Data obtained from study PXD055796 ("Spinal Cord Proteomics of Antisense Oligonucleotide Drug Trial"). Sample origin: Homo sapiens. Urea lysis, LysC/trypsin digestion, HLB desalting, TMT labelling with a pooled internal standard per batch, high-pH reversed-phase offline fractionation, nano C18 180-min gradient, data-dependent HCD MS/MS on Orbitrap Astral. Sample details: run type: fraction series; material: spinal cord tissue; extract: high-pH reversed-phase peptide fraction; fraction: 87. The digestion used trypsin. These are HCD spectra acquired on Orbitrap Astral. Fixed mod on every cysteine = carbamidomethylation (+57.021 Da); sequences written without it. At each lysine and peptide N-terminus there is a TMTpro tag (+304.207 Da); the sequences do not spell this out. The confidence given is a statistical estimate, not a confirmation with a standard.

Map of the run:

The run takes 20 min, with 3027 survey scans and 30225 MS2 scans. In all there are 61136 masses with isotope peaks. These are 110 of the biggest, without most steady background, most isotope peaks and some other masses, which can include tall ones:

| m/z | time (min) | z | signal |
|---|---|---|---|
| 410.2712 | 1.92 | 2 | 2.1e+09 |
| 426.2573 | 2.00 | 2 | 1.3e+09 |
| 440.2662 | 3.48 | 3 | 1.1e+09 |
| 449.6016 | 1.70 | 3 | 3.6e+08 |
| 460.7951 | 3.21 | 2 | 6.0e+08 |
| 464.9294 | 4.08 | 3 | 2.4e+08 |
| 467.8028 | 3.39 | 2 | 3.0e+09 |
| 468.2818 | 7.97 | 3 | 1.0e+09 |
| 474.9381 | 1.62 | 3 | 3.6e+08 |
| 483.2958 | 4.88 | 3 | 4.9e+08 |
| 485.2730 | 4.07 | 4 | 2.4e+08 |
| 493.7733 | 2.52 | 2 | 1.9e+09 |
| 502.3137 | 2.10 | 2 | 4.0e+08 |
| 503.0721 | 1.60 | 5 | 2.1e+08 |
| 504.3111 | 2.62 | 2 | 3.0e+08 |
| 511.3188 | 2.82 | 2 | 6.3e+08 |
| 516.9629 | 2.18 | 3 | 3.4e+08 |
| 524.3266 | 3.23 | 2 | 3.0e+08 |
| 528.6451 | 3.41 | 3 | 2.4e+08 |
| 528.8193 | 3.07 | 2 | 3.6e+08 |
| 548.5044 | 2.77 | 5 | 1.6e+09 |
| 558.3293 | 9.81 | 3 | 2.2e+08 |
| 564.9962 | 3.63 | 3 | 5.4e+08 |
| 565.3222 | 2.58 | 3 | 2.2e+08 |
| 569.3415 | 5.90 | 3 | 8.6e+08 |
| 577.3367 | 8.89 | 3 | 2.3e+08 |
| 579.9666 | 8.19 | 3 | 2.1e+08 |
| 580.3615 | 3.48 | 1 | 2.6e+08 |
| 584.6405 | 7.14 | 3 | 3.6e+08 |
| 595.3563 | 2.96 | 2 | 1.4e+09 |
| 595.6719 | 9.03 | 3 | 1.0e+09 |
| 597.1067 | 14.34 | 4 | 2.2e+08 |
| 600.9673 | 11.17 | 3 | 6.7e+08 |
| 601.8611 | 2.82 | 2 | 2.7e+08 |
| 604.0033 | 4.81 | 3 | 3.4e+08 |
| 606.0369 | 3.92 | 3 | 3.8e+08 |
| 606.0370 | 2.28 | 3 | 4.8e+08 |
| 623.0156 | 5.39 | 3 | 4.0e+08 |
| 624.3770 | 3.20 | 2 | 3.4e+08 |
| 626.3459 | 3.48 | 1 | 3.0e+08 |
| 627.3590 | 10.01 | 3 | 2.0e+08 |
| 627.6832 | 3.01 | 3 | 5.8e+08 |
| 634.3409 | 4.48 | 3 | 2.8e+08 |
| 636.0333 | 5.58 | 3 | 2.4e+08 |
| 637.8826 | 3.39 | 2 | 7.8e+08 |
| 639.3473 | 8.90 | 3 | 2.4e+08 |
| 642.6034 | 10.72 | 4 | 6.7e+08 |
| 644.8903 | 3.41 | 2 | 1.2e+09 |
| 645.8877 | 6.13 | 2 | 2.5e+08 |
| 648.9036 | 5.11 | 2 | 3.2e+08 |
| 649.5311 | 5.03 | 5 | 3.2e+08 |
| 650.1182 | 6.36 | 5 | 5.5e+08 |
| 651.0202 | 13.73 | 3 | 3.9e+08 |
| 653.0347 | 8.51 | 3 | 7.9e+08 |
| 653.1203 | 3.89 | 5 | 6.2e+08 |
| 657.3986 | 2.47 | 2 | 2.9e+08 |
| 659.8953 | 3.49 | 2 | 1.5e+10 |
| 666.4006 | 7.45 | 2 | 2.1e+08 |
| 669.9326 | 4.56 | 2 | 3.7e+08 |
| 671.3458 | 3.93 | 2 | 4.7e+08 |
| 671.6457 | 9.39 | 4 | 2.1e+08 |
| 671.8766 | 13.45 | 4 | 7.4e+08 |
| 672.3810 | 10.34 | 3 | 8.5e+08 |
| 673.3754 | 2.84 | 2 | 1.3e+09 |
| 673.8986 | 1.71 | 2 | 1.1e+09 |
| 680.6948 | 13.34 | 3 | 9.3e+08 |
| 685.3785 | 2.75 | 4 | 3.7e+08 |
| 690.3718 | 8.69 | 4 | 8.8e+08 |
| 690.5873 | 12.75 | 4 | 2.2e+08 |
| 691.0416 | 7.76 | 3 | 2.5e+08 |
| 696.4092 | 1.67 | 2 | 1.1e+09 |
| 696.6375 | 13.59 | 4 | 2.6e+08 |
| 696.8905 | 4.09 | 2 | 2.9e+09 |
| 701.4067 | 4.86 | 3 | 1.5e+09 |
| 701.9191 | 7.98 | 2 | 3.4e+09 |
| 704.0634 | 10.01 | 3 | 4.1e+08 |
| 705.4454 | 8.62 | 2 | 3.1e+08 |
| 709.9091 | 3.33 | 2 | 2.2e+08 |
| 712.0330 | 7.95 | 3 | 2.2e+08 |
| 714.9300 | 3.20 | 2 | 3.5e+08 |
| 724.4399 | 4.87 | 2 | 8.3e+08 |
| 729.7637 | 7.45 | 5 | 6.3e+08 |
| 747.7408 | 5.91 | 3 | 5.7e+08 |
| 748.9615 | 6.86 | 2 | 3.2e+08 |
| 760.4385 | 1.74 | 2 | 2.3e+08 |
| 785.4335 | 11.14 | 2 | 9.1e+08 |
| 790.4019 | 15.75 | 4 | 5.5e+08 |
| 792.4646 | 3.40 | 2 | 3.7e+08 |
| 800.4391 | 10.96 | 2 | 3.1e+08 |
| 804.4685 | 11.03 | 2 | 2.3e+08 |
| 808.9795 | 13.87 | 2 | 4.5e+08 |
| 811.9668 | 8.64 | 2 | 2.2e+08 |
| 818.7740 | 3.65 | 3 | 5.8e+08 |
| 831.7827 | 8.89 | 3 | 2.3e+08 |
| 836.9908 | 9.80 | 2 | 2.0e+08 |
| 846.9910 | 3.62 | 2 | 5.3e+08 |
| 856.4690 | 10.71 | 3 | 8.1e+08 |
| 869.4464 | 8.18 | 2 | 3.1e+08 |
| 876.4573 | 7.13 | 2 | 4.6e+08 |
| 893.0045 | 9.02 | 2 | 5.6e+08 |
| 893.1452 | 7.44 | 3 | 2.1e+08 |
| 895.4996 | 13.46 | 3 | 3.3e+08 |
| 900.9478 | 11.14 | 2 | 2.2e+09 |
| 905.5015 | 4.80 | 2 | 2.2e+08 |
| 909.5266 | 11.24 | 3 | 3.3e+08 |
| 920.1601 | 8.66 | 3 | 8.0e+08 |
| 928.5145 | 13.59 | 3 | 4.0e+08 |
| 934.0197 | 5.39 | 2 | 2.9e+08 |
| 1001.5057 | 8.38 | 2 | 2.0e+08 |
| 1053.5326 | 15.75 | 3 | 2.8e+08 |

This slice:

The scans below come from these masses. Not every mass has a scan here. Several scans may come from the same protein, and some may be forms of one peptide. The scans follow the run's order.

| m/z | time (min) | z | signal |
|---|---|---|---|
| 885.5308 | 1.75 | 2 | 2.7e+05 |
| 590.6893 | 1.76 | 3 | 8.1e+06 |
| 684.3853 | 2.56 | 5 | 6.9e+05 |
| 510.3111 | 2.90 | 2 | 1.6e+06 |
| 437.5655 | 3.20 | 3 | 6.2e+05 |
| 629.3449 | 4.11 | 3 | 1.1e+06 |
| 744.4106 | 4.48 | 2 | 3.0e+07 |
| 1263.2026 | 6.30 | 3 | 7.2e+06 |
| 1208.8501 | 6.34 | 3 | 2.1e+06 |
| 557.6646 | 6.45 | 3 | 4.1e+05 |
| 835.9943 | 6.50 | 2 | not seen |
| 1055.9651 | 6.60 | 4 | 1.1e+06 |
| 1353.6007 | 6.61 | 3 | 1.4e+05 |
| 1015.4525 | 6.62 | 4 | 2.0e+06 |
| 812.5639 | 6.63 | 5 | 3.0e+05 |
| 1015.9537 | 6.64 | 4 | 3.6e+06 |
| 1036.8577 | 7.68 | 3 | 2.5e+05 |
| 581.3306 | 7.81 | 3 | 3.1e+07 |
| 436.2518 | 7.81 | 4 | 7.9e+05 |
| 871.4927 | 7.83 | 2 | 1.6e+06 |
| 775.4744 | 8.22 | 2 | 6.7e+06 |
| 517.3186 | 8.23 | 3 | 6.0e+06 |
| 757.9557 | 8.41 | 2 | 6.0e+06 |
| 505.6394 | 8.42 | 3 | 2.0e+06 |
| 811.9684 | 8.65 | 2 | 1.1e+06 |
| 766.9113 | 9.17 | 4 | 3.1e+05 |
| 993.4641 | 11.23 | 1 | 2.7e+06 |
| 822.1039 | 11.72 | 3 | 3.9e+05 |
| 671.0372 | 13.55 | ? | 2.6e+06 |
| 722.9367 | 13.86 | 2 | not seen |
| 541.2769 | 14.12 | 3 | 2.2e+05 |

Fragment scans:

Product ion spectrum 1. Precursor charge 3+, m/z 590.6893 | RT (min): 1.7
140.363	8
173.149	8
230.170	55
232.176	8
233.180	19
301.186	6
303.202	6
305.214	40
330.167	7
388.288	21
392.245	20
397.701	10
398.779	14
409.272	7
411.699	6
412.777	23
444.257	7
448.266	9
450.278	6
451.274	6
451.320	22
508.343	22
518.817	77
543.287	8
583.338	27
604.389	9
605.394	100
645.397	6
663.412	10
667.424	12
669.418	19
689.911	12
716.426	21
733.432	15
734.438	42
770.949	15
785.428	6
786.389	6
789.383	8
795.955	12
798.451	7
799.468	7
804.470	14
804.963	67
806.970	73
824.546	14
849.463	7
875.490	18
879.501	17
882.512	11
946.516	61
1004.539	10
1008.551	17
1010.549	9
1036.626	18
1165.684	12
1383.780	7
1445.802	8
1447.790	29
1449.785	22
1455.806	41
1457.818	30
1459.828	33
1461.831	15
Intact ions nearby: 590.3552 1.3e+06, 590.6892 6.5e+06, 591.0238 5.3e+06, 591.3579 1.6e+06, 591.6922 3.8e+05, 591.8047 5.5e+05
Candidate: SKPDEPGK (prob. 0.99)
Explained peaks:
y3++	303.202
tag ion	305.214
b1	392.245
b2++	412.777
y1	451.320
y2	508.343
b4++	518.817
b5++	583.338
y3	605.394
y7++	689.911
y4-H2O	716.426
y4	734.438
b2	824.546
y5	849.463
y6	946.516
b4	1036.626

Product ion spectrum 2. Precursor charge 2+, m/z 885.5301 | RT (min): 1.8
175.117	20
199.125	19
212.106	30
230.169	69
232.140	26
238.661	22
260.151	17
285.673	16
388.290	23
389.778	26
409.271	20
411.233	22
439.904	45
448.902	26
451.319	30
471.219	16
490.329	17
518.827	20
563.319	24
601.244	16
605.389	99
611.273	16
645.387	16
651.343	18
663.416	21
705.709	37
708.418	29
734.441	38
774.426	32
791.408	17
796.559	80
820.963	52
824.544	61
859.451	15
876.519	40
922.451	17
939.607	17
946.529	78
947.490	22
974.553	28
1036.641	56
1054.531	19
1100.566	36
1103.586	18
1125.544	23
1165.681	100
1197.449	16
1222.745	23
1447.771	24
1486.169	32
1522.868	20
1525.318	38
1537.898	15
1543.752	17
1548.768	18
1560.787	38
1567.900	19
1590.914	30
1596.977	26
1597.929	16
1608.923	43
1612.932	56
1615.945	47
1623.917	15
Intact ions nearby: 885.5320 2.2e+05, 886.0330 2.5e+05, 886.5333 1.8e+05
The same neutral mass as scan 1, in a different charge state and at about the same time. Shared peaks include that scan's b2, b4, b4++, y1, y3, y4 and y6.
Candidate: SKPDEPGK (prob. 0.85); else other (prob. 0.15)
Explained peaks:
y1	451.319
b4++	518.827
y3	605.389
y4	734.441
a2	796.559
b2	824.544
precursor-H2O++	876.519
y6	946.529
b4	1036.641
b5	1165.681

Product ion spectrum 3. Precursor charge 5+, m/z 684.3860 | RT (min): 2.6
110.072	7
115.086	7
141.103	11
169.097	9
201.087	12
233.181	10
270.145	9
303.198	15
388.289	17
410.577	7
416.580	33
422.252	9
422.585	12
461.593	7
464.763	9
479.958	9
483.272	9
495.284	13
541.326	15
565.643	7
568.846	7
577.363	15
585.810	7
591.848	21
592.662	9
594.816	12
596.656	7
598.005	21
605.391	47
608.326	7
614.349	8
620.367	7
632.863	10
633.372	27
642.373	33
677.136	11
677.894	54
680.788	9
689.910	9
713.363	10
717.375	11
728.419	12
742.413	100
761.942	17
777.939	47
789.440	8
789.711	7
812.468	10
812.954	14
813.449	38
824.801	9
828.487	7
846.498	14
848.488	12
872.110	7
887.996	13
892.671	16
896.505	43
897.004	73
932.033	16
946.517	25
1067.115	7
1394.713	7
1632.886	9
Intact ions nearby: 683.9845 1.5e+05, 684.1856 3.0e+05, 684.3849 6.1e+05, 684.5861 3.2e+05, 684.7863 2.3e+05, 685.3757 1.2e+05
Candidate: KGEGTTTAEAAPATGSKPDEPGK with an M+1 precursor (prob. 0.99)
Explained peaks:
int. AP-CO	141.103
int. AP	169.097
int. AE	201.087
int. PAT	270.145
y3++	303.198
b5++	541.326
int. GSK	577.363
b6++	591.848
y12+++	598.005
y3	605.391
b7-H2O++	633.372
b7++	642.373
b8++	677.894
y7++	689.910
b9++	742.413
y9++	761.942
b10++	777.939
y10++	812.468
b11++	813.449
int. PATGSK	846.498
y12-NH3++	887.996
y12++	896.505
y12++ isotope	897.004
y13++	932.033
y6	946.517

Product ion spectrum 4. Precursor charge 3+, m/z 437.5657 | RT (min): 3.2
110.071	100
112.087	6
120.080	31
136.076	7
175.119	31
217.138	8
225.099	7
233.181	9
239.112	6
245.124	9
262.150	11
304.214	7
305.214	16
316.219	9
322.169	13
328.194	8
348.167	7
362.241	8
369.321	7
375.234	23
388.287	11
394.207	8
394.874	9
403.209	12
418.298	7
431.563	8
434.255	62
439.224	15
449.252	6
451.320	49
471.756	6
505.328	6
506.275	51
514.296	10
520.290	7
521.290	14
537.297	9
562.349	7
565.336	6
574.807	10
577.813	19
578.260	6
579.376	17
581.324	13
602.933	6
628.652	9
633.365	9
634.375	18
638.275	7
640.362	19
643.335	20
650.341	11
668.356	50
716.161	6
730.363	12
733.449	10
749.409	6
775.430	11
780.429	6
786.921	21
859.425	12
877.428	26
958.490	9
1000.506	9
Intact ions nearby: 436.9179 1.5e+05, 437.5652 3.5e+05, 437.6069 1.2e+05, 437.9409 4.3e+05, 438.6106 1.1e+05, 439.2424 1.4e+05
Candidate: EFSHMLSR (prob. 0.99)
Explained peaks:
imm H	110.071
imm R-NH3	112.087
imm F	120.080
y1	175.119
int. SH	225.099
y2-NH3	245.124
y2	262.150
tag ion	305.214
y5++	322.169
y3	375.234
b4-H2O++	394.207
b4++	403.209
precursor-H2O+++	431.563
b1	434.255
y7++	439.224
y4	506.275
b2	581.324
a3	640.362
y5	643.335
b3-H2O	650.341
b3	668.356
y6	730.363
y7-H2O	859.425
y7	877.428

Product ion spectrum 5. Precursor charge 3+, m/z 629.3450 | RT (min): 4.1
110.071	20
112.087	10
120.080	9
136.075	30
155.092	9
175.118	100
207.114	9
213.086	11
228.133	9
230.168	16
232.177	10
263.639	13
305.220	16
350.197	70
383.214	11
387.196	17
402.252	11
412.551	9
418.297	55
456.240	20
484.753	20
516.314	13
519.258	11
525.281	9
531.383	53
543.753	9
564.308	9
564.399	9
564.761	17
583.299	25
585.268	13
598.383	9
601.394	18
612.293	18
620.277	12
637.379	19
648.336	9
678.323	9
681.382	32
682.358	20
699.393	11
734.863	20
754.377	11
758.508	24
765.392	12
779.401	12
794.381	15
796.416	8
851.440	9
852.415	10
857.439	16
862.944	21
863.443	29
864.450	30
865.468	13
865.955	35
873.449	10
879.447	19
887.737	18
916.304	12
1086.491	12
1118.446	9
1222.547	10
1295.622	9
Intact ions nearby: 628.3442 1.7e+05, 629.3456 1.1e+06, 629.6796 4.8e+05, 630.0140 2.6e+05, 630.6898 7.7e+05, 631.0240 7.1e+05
Candidate: IIVQCGPDVGRPDR (prob. 0.99)
Explained peaks:
imm R-NH3	112.087
y1	175.118
int. PD	213.086
int. VQ	228.133
y4-NH3++	263.639
y6++	350.197
y3	387.196
b1	418.297
y8++	456.240
y9++	484.753
y4-H2O	525.281
b2	531.383
y10++	564.761
y5-NH3	583.299
y11-NH3++	620.277
y12++	678.323
y6-H2O	681.382
y6-NH3	682.358
y6	699.393
y13++	734.863
b4	758.508
y7-H2O	796.416

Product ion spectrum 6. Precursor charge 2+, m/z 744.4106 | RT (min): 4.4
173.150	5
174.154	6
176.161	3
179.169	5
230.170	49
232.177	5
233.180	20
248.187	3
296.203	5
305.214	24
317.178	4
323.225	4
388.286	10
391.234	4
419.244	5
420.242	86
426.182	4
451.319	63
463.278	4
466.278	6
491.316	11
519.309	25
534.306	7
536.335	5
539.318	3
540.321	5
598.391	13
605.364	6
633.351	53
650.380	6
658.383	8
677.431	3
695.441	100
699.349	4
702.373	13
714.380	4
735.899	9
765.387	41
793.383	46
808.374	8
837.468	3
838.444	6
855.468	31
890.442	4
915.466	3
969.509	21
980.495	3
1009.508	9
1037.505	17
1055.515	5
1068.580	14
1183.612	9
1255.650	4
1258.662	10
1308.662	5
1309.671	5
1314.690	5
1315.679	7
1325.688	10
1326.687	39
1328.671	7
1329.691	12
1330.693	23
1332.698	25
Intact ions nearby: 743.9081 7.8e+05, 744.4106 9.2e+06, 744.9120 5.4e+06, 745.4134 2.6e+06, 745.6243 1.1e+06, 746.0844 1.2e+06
Candidate: DVNCPFK (prob. 0.99)
Explained peaks:
tag ion	305.214
b1	420.242
y1	451.319
a2	491.316
b2	519.309
y2	598.391
a3	605.364
b3	633.351
y3-H2O	677.431
y3	695.441
precursor-NH3++	735.899
a4	765.387
b4	793.383
y4-NH3	838.444
y4	855.468
b5	890.442
y5	969.509
a6	1009.508
b6	1037.505
y6	1068.580

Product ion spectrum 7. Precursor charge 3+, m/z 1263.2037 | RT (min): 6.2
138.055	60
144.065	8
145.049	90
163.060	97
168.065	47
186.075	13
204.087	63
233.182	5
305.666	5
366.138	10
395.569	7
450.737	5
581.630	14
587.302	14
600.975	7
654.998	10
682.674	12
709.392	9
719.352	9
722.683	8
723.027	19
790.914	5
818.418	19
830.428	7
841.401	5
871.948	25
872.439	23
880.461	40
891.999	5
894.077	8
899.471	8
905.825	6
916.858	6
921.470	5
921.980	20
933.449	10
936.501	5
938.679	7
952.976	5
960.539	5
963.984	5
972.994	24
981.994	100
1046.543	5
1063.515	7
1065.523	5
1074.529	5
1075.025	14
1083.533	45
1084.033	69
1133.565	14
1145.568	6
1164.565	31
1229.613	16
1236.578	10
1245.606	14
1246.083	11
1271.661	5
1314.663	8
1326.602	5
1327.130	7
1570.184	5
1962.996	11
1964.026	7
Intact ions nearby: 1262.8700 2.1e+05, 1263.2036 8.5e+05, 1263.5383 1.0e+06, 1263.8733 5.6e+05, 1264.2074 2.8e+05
Candidate: AN(+2026.69)HSLDVSFYFR with an M+1 precursor (prob. 0.90)
Explained peaks:
oxonium HexNAc fragment	138.055
oxonium HexNAc fragment	144.065
oxonium HexNAc-2H2O	168.065
oxonium HexNAc-H2O	186.075
oxonium HexNAc	204.087
b3-NH3++	305.666
oxonium HexHexNAc	366.138
Y1+++	654.998
y5	719.352
y6	818.418
Y0++	880.461
y7	933.449
Y1++	981.994
Y2++	1083.533
Y2++ isotope	1084.033
y9	1133.565
Y3++	1164.565
Y1	1962.996

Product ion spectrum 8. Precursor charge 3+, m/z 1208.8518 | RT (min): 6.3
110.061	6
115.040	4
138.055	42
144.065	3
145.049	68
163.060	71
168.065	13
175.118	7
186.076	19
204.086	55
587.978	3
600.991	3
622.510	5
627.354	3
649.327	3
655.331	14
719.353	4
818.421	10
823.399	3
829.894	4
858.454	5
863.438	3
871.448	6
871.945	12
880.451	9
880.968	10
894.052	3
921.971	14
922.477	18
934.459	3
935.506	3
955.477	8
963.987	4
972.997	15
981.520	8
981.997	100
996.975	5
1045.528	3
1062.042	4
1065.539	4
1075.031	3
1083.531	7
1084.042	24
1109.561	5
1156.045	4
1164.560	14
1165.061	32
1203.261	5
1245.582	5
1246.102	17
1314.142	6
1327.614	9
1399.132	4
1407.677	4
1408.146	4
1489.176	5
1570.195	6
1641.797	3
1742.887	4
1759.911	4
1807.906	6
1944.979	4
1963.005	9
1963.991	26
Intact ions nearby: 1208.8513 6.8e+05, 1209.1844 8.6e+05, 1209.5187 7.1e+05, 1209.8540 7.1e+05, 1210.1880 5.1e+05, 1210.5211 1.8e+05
Candidate: AN(+1864.63)HSLDVSFYFR (prob. 0.90)
Explained peaks:
oxonium HexNAc fragment	138.055
oxonium HexNAc fragment	144.065
oxonium HexNAc-2H2O	168.065
y1	175.118
oxonium HexNAc-H2O	186.076
oxonium HexNAc	204.086
b3	627.354
y5	719.353
y6	818.421
Y0++	880.451
Y1++	981.997
Y2++	1083.531
Y3++	1164.560
Y3++ isotope	1165.061
Y4++	1245.582
Y0	1759.911
Y1	1963.005

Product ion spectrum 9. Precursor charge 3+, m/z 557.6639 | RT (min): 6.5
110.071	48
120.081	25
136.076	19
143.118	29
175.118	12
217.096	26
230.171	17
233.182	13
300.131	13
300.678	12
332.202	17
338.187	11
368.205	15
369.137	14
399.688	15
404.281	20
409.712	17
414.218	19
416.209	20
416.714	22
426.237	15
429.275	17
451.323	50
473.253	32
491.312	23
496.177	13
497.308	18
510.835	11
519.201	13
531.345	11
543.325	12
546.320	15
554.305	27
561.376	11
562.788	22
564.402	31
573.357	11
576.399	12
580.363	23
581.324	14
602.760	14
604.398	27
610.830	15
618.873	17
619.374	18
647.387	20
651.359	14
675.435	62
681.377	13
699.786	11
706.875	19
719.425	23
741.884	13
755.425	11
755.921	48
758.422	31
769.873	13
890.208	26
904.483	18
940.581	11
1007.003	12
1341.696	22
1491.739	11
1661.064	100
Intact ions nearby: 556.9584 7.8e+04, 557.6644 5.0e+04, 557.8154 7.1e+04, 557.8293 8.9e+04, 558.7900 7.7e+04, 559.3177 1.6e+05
Candidate: VSLAVTDTEK (prob. 0.99)
Explained peaks:
y3-H2O++	332.202
b1	404.281
y1	451.323
b2	491.312
a3	576.399
y2	580.363
b3	604.398
b4	675.435

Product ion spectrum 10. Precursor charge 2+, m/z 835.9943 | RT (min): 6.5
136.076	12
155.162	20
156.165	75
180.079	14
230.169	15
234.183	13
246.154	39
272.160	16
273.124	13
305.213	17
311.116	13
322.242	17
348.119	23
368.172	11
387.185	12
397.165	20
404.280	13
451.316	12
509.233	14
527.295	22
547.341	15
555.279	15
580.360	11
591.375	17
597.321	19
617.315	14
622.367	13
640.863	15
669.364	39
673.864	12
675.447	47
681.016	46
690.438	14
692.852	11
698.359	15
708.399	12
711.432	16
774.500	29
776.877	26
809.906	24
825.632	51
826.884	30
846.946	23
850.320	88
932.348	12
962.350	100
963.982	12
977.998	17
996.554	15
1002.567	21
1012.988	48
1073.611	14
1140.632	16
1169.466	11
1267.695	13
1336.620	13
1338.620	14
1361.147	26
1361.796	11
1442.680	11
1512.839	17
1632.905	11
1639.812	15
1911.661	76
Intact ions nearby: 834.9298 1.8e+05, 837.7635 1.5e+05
The same neutral mass as scan 9, in a different charge state and at about the same time. The peaks in common include that scan's b1, y1 and y2.
Candidate: VSLAVTDTEK (prob. 0.90)
Explained peaks:
tag ion	305.213
b1	404.280
y1	451.316
y2	580.360
b5	774.500
y6	996.554
b8-H2O	1073.611
y9	1267.695

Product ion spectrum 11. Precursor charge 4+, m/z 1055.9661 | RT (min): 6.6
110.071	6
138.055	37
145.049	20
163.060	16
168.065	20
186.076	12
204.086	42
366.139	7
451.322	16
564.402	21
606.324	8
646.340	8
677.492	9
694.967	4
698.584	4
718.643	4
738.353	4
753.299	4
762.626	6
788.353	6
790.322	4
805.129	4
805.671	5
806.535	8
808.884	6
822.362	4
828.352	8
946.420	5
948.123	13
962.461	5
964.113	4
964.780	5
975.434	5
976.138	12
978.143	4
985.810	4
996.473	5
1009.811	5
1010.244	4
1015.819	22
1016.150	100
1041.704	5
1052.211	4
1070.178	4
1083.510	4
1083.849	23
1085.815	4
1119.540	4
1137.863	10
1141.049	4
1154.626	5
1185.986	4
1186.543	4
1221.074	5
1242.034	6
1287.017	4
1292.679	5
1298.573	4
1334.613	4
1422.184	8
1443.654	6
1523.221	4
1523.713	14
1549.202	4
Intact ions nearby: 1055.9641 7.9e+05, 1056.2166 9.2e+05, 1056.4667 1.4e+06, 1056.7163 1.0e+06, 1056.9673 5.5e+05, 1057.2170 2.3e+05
Candidate: WDCHSN(+1378.48)QTAFHGCMELLK (prob. 0.90)
Explained peaks:
imm H	110.071
oxonium HexNAc fragment	138.055
oxonium HexNAc-2H2O	168.065
oxonium HexNAc-H2O	186.076
oxonium HexNAc	204.086
oxonium HexHexNAc	366.139
y1	451.322
y2	564.402
b2	606.324
y3	677.492
a3	738.353
y4	806.535
Y1+++	1015.819
Y2+++	1083.510
y7	1154.626

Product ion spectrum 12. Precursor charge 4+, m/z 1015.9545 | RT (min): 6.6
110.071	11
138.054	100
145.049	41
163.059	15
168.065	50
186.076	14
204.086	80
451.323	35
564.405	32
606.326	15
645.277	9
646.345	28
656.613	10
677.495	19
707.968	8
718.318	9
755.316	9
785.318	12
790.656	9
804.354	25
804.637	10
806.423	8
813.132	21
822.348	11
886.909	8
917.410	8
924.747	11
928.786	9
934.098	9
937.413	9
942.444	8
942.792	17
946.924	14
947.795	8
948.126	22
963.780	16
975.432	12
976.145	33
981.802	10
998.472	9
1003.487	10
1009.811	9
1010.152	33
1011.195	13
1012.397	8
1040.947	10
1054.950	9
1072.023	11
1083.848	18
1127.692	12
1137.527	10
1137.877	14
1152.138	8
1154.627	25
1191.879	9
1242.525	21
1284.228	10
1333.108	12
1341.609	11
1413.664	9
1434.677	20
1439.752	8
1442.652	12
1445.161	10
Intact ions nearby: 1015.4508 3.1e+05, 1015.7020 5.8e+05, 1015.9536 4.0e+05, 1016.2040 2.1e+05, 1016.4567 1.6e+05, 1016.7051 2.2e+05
Candidate: WDCHSN(+1216.42)QTAFHGCMELLK with an M+2 precursor (prob. 0.90)
Explained peaks:
imm H	110.071
oxonium HexNAc fragment	138.054
oxonium HexNAc-2H2O	168.065
oxonium HexNAc-H2O	186.076
oxonium HexNAc	204.086
y1	451.323
y2	564.405
b2	606.326
y8++	646.345
y3	677.495
Y0+++	948.126
Y3+++	1137.527
y7	1154.627

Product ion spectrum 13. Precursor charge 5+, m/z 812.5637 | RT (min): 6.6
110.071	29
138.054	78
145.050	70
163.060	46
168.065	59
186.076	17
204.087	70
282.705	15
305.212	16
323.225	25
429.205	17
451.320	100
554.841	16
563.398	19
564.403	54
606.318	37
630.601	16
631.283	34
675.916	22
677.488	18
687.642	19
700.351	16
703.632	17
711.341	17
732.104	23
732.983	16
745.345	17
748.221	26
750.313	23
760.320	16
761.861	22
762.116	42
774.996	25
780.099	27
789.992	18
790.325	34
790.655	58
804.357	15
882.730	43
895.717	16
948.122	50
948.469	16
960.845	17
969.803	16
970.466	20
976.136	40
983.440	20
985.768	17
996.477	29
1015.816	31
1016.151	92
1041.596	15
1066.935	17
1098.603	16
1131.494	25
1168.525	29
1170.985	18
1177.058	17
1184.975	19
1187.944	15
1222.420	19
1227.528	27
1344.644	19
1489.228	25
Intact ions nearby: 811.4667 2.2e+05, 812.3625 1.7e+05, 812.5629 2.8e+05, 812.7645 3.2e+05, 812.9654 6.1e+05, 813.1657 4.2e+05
Candidate: WDCHSN(+1216.42)QTAFHGCMELLK (prob. 0.90)
Explained peaks:
imm H	110.071
oxonium HexNAc fragment	138.054
oxonium HexNAc-2H2O	168.065
oxonium HexNAc-H2O	186.076
oxonium HexNAc	204.087
y2++	282.705
tag ion	305.212
y1	451.320
y2	564.403
b2	606.318
y3	677.488
Y0++++	711.341
b16+++	760.320
Y1++++	762.116
Y0+++	948.122
Y1+++	1015.816
Y1+++ isotope	1016.151

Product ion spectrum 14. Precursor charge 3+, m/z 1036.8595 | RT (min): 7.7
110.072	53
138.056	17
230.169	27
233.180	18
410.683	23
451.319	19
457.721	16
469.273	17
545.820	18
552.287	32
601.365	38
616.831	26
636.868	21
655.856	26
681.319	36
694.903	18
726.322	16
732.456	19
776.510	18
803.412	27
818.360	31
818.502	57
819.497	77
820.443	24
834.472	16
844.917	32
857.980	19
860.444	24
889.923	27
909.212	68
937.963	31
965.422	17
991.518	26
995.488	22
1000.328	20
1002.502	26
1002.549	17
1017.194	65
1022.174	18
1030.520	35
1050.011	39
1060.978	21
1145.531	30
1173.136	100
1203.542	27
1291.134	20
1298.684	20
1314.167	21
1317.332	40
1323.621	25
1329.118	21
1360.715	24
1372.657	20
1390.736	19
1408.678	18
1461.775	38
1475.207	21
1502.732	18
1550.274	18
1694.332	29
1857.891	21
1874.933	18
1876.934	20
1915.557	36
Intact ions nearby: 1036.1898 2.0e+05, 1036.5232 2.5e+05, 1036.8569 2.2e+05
Candidate: LTALDYHNPAGFNCKDETEFR with an M+2 precursor (prob. 0.55); else other (prob. 0.45)
Explained peaks:
imm H	110.072
y4	552.287
b8++	616.831
y5	681.319
b5	818.502
y11-H2O++	844.917
y13++	937.963
precursor-NH3+++	1030.520
y9	1502.732
y13-NH3	1857.891
y13	1874.933

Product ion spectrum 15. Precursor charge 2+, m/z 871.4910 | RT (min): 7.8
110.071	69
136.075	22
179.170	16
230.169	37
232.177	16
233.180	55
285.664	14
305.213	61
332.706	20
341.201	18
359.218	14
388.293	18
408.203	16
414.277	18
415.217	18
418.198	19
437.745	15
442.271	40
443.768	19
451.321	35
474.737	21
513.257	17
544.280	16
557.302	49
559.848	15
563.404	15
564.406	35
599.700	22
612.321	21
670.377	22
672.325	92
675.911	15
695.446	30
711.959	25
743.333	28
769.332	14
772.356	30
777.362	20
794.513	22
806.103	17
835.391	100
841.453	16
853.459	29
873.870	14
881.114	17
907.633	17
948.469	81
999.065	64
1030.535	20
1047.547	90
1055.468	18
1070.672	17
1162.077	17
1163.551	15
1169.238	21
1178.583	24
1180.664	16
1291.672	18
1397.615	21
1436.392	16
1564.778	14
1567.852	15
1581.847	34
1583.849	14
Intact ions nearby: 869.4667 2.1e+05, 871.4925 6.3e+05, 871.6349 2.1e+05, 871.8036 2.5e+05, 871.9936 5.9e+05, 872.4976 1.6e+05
Candidate: HDDYLVMLK (prob. 0.99)
Explained peaks:
imm H	110.071
imm Y	136.075
tag ion	305.213
a1	414.277
b4++	418.198
b1	442.271
y1	451.321
b5++	474.737
b2	557.302
y2	564.406
b3	672.325
y3	695.446
y4	794.513
b4	835.391
b5	948.469
b6	1047.547
y6	1070.672
b7	1178.583
b8	1291.672

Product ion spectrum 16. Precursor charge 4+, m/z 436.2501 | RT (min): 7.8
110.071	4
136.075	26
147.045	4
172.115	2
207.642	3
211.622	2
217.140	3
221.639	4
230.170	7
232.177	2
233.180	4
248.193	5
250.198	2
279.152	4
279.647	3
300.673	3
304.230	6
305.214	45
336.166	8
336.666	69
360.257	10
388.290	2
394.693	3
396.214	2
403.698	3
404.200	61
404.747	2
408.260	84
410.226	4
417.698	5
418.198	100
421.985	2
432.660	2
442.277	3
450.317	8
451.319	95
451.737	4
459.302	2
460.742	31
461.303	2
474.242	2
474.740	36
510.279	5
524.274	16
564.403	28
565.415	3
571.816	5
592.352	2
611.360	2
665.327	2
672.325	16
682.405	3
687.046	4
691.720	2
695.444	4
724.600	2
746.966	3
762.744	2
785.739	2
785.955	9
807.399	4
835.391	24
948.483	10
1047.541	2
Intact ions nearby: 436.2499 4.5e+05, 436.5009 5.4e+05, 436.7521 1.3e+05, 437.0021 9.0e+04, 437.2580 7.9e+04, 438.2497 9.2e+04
The same neutral mass as scan 15, in a different charge state and at about the same time. Shared peaks include that scan's b3, b4, b4++, b5++, b6, y1, y2 and y3.
Candidate: HDDYLVMLK (prob. 0.99)
Explained peaks:
imm H	110.071
imm Y	136.075
b1++	221.639
b2++	279.152
tag ion	305.214
b3++	336.666
b4++	418.198
b1	442.277
y1	451.319
b5++	474.740
b6++	524.274
y2	564.403
b3	672.325
y3	695.444
a4	807.399
b4	835.391
b6	1047.541

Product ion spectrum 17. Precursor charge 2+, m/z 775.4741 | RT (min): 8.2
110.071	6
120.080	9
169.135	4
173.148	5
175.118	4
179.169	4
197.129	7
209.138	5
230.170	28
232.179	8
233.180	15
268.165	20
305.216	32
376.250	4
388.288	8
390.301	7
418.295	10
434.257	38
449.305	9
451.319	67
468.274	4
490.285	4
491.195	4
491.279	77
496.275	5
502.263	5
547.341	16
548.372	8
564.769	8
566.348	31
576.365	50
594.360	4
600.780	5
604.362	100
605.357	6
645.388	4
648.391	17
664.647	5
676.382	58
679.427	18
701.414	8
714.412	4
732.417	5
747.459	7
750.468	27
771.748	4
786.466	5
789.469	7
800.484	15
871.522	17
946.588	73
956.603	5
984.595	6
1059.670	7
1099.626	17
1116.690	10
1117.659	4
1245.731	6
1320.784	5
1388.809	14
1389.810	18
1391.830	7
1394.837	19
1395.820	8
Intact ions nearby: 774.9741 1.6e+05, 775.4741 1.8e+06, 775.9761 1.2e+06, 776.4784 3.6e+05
Candidate: EGLPVALDK (prob. 0.99)
Explained peaks:
int. PV-CO	169.135
int. PV	197.129
int. GLP	268.165
tag ion	305.216
b1	434.257
y1	451.319
b2	491.279
int. PVALD	496.275
y2	566.348
a3	576.365
b3	604.362
y3	679.427
b4	701.414
y4	750.468
b5	800.484
b6	871.522
y6	946.588
a7	956.603
b7	984.595
y7	1059.670
b8	1099.626
y8	1116.690

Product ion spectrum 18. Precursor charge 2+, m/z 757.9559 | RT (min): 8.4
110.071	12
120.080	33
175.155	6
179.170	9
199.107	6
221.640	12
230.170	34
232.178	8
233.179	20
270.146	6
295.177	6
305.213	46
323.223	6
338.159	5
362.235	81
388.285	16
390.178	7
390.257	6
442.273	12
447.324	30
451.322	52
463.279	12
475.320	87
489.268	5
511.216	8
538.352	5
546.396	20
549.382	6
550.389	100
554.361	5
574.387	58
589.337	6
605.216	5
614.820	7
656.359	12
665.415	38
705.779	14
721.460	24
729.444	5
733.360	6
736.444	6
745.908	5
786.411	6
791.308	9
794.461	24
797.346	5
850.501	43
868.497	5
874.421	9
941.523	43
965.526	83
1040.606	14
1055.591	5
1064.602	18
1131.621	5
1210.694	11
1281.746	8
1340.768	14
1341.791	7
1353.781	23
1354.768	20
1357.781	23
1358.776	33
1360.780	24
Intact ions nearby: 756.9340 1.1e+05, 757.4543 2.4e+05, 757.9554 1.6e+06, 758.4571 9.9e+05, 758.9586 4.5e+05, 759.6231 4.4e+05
Candidate: GIVFEDVK (prob. 0.99)
Explained peaks:
imm F	120.080
tag ion	305.213
b1	362.235
a2	447.324
y1	451.322
b2	475.320
int. IVFE	489.268
a3	546.396
y2	550.389
b3	574.387
y3	665.415
b4	721.460
y4	794.461
b5	850.501
y5	941.523
b6	965.526
y6	1040.606
b7	1064.602

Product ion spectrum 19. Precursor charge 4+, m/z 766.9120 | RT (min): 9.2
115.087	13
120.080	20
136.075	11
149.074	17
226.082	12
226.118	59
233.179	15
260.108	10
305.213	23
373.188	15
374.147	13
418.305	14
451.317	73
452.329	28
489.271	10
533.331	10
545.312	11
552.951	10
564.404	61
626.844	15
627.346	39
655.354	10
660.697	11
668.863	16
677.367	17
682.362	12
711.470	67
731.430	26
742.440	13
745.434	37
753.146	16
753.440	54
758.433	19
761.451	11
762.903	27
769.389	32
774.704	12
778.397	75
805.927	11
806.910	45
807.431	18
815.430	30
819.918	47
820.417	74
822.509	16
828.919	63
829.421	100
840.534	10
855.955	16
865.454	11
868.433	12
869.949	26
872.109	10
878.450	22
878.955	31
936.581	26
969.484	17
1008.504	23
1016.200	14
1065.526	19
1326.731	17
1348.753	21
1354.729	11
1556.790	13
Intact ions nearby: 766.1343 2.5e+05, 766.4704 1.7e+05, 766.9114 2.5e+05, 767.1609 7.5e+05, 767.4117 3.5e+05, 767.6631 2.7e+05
Candidate: IRGESELYTSDTVMQNPQFIK (prob. 0.99)
Explained peaks:
imm F	120.080
imm Y	136.075
int. PQ	226.118
int. MQ	260.108
tag ion	305.213
int. PQF	373.188
int. MQN	374.147
y1	451.317
b7++	545.312
y2	564.404
b8++	626.844
b9++	677.367
y3	711.470
b11-H2O++	769.389
b11++	778.397
b12-H2O++	819.918
b12-H2O++ isotope	820.417
y4-NH3	822.509
b12++	828.919
b12++ isotope	829.421
b13-NH3++	869.949
b13++	878.450
b13++ isotope	878.955
y5	936.581

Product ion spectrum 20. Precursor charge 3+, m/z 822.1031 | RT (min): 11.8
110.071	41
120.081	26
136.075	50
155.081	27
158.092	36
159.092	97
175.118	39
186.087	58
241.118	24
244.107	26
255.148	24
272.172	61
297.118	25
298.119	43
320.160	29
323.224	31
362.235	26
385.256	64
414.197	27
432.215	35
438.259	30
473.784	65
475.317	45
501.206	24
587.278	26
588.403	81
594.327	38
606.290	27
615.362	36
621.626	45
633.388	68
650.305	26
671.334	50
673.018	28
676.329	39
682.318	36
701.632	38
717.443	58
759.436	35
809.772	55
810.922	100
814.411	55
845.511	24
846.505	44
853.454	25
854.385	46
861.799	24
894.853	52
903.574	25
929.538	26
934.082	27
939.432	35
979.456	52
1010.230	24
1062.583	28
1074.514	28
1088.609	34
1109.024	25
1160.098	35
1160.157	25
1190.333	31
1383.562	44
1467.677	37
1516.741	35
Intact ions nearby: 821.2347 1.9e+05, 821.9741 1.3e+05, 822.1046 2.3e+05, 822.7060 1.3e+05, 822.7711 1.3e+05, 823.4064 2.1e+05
Candidate: GILEQGWQ(+0.98)ADSTTRMVLPR with an M+1 precursor (prob. 0.85); else other (prob. 0.15)
Explained peaks:
y1-NH3	158.092
imm W	159.092
y1	175.118
y2-NH3	255.148
y2	272.172
b1	362.235
y3	385.256
b2	475.317
int. EQGW	501.206
b3	588.403
y5	615.362
b4	717.443
b5	845.511
b7	1088.609

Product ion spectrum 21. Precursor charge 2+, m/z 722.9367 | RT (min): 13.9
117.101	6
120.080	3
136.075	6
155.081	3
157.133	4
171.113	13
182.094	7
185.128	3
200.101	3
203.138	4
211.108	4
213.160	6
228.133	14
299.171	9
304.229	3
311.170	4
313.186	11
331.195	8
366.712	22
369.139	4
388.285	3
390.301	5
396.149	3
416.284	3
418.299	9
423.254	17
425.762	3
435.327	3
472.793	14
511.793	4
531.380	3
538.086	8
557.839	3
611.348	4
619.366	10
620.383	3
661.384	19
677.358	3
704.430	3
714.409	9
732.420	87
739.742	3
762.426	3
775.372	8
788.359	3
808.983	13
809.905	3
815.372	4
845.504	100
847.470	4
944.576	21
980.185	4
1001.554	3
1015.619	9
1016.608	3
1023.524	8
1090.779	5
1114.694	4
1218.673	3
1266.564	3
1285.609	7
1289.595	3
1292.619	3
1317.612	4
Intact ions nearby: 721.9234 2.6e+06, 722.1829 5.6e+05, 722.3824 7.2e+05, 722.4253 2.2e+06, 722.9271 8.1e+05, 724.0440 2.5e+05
Candidate: INEAIVAVQAI (prob. 0.99)
Explained peaks:
int. VA	171.113
y2-H2O	185.128
int. QA	200.101
y2	203.138
int. IV	213.160
int. VQ	228.133
int. AVQ	299.171
y3-H2O	313.186
y3	331.195
a1	390.301
b1	418.299
b3	661.384
a4	704.430
b4-H2O	714.409
b4	732.420
b5	845.504
b6	944.576
b7	1015.619
b8	1114.694

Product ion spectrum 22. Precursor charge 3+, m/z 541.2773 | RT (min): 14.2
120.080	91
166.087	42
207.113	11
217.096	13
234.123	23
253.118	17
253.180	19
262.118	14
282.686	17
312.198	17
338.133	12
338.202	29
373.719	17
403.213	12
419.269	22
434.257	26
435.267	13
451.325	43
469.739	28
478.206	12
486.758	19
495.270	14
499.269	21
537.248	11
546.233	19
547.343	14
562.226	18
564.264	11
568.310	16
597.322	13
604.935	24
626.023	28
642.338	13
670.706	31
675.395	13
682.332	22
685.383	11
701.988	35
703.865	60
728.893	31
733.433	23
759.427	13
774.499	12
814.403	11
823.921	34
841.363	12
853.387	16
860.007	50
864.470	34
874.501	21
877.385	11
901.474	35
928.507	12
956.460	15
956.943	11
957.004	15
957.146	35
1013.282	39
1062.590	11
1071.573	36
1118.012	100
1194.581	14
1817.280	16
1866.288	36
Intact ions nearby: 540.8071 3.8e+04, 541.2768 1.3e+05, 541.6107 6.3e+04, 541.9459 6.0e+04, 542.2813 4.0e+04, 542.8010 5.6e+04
Candidate: EIQAQNFFSSF (prob. 0.80); else other (prob. 0.20)
Explained peaks:
imm F	120.080
y1	166.087
y2	253.118
b1	434.257
b2	547.343
b3	675.395
b5	874.501

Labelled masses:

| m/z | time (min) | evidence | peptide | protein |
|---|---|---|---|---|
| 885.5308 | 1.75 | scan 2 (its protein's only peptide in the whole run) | SKPDEPGK | GAP43 (rests on one peptide) |
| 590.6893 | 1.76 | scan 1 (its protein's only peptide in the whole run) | SKPDEPGK | GAP43 (rests on one peptide) |
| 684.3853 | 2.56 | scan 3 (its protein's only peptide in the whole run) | KGEGTTTAEAAPATGSKPDEPGK with an M+1 precursor | GAP43 (rests on one peptide) |
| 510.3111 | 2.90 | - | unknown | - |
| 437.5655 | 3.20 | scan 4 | EFSHMLSR | CNTNAP1 |
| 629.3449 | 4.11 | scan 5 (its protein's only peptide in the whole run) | IIVQCGPDVGRPDR | TAGLN (rests on one peptide) |
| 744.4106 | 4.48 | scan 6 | DVNCPFK | RTRAF |
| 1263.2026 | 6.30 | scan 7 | AN(+2026.69)HSLDVSFYFR with an M+1 precursor | CNTNAP1 |
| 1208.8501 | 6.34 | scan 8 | AN(+1864.63)HSLDVSFYFR | CNTNAP1 |
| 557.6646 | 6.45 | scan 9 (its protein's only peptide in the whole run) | VSLAVTDTEK | ANKRD45 (rests on one peptide) |
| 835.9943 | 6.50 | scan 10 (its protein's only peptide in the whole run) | VSLAVTDTEK | ANKRD45 (rests on one peptide) |
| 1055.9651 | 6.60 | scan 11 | WDCHSN(+1378.48)QTAFHGCMELLK | CNTNAP1 |
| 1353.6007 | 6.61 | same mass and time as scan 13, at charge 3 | WDCHSN(+1216.42)QTAFHGCMELLK | CNTNAP1 |
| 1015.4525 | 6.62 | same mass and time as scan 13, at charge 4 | WDCHSN(+1216.42)QTAFHGCMELLK | CNTNAP1 |
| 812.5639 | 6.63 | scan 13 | WDCHSN(+1216.42)QTAFHGCMELLK | CNTNAP1 |
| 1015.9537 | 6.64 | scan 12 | WDCHSN(+1216.42)QTAFHGCMELLK with an M+2 precursor | CNTNAP1 |
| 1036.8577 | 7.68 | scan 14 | LTALDYHNPAGFNCKDETEFR with an M+2 precursor (uncertain) | RTRAF, if the peptide is right |
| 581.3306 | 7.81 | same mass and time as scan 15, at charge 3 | HDDYLVMLK | RTRAF |
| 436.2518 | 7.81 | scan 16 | HDDYLVMLK | RTRAF |
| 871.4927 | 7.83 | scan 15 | HDDYLVMLK | RTRAF |
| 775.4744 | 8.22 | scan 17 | EGLPVALDK | RTRAF |
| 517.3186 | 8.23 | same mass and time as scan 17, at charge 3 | EGLPVALDK | RTRAF |
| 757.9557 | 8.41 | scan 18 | GIVFEDVK | ACADM |
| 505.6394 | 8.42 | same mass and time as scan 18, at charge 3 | GIVFEDVK | ACADM |
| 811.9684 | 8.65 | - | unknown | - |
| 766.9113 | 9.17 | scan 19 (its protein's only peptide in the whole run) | IRGESELYTSDTVMQNPQFIK | SEMA7A (rests on one peptide) |
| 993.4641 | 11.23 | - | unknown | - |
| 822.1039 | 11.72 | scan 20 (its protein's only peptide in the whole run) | GILEQGWQ(+0.98)ADSTTRMVLPR with an M+1 precursor | COPS8 (rests on one peptide) |
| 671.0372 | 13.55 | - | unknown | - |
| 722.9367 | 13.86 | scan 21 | INEAIVAVQAI | RTRAF |
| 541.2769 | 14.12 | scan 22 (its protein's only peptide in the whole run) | EIQAQNFFSSF (uncertain) | NAGK, if the peptide is right (rests on one peptide) |

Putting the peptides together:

- Scans 1, 2 and 3: 2 peptides of Neuromodulin (GAP43, P17677). These scans cover residues 81-103 of its 238 residues.
- Scans 4, 7, 8, 11, 12 and 13: 3 peptides of Contactin-associated protein 1 (CNTNAP1, P78357). These scans cover residues 494-511, 803-814 and 1023-1030 of its 1384 residues.
- Scans 6, 15, 16, 17 and 21: 4 peptides of RNA transcription, translation and transport factor protein (RTRAF, Q9Y224). These scans cover residues 66-72, 146-154, 177-185 and 219-229 of its 244 residues. Scan 14 may belong here too.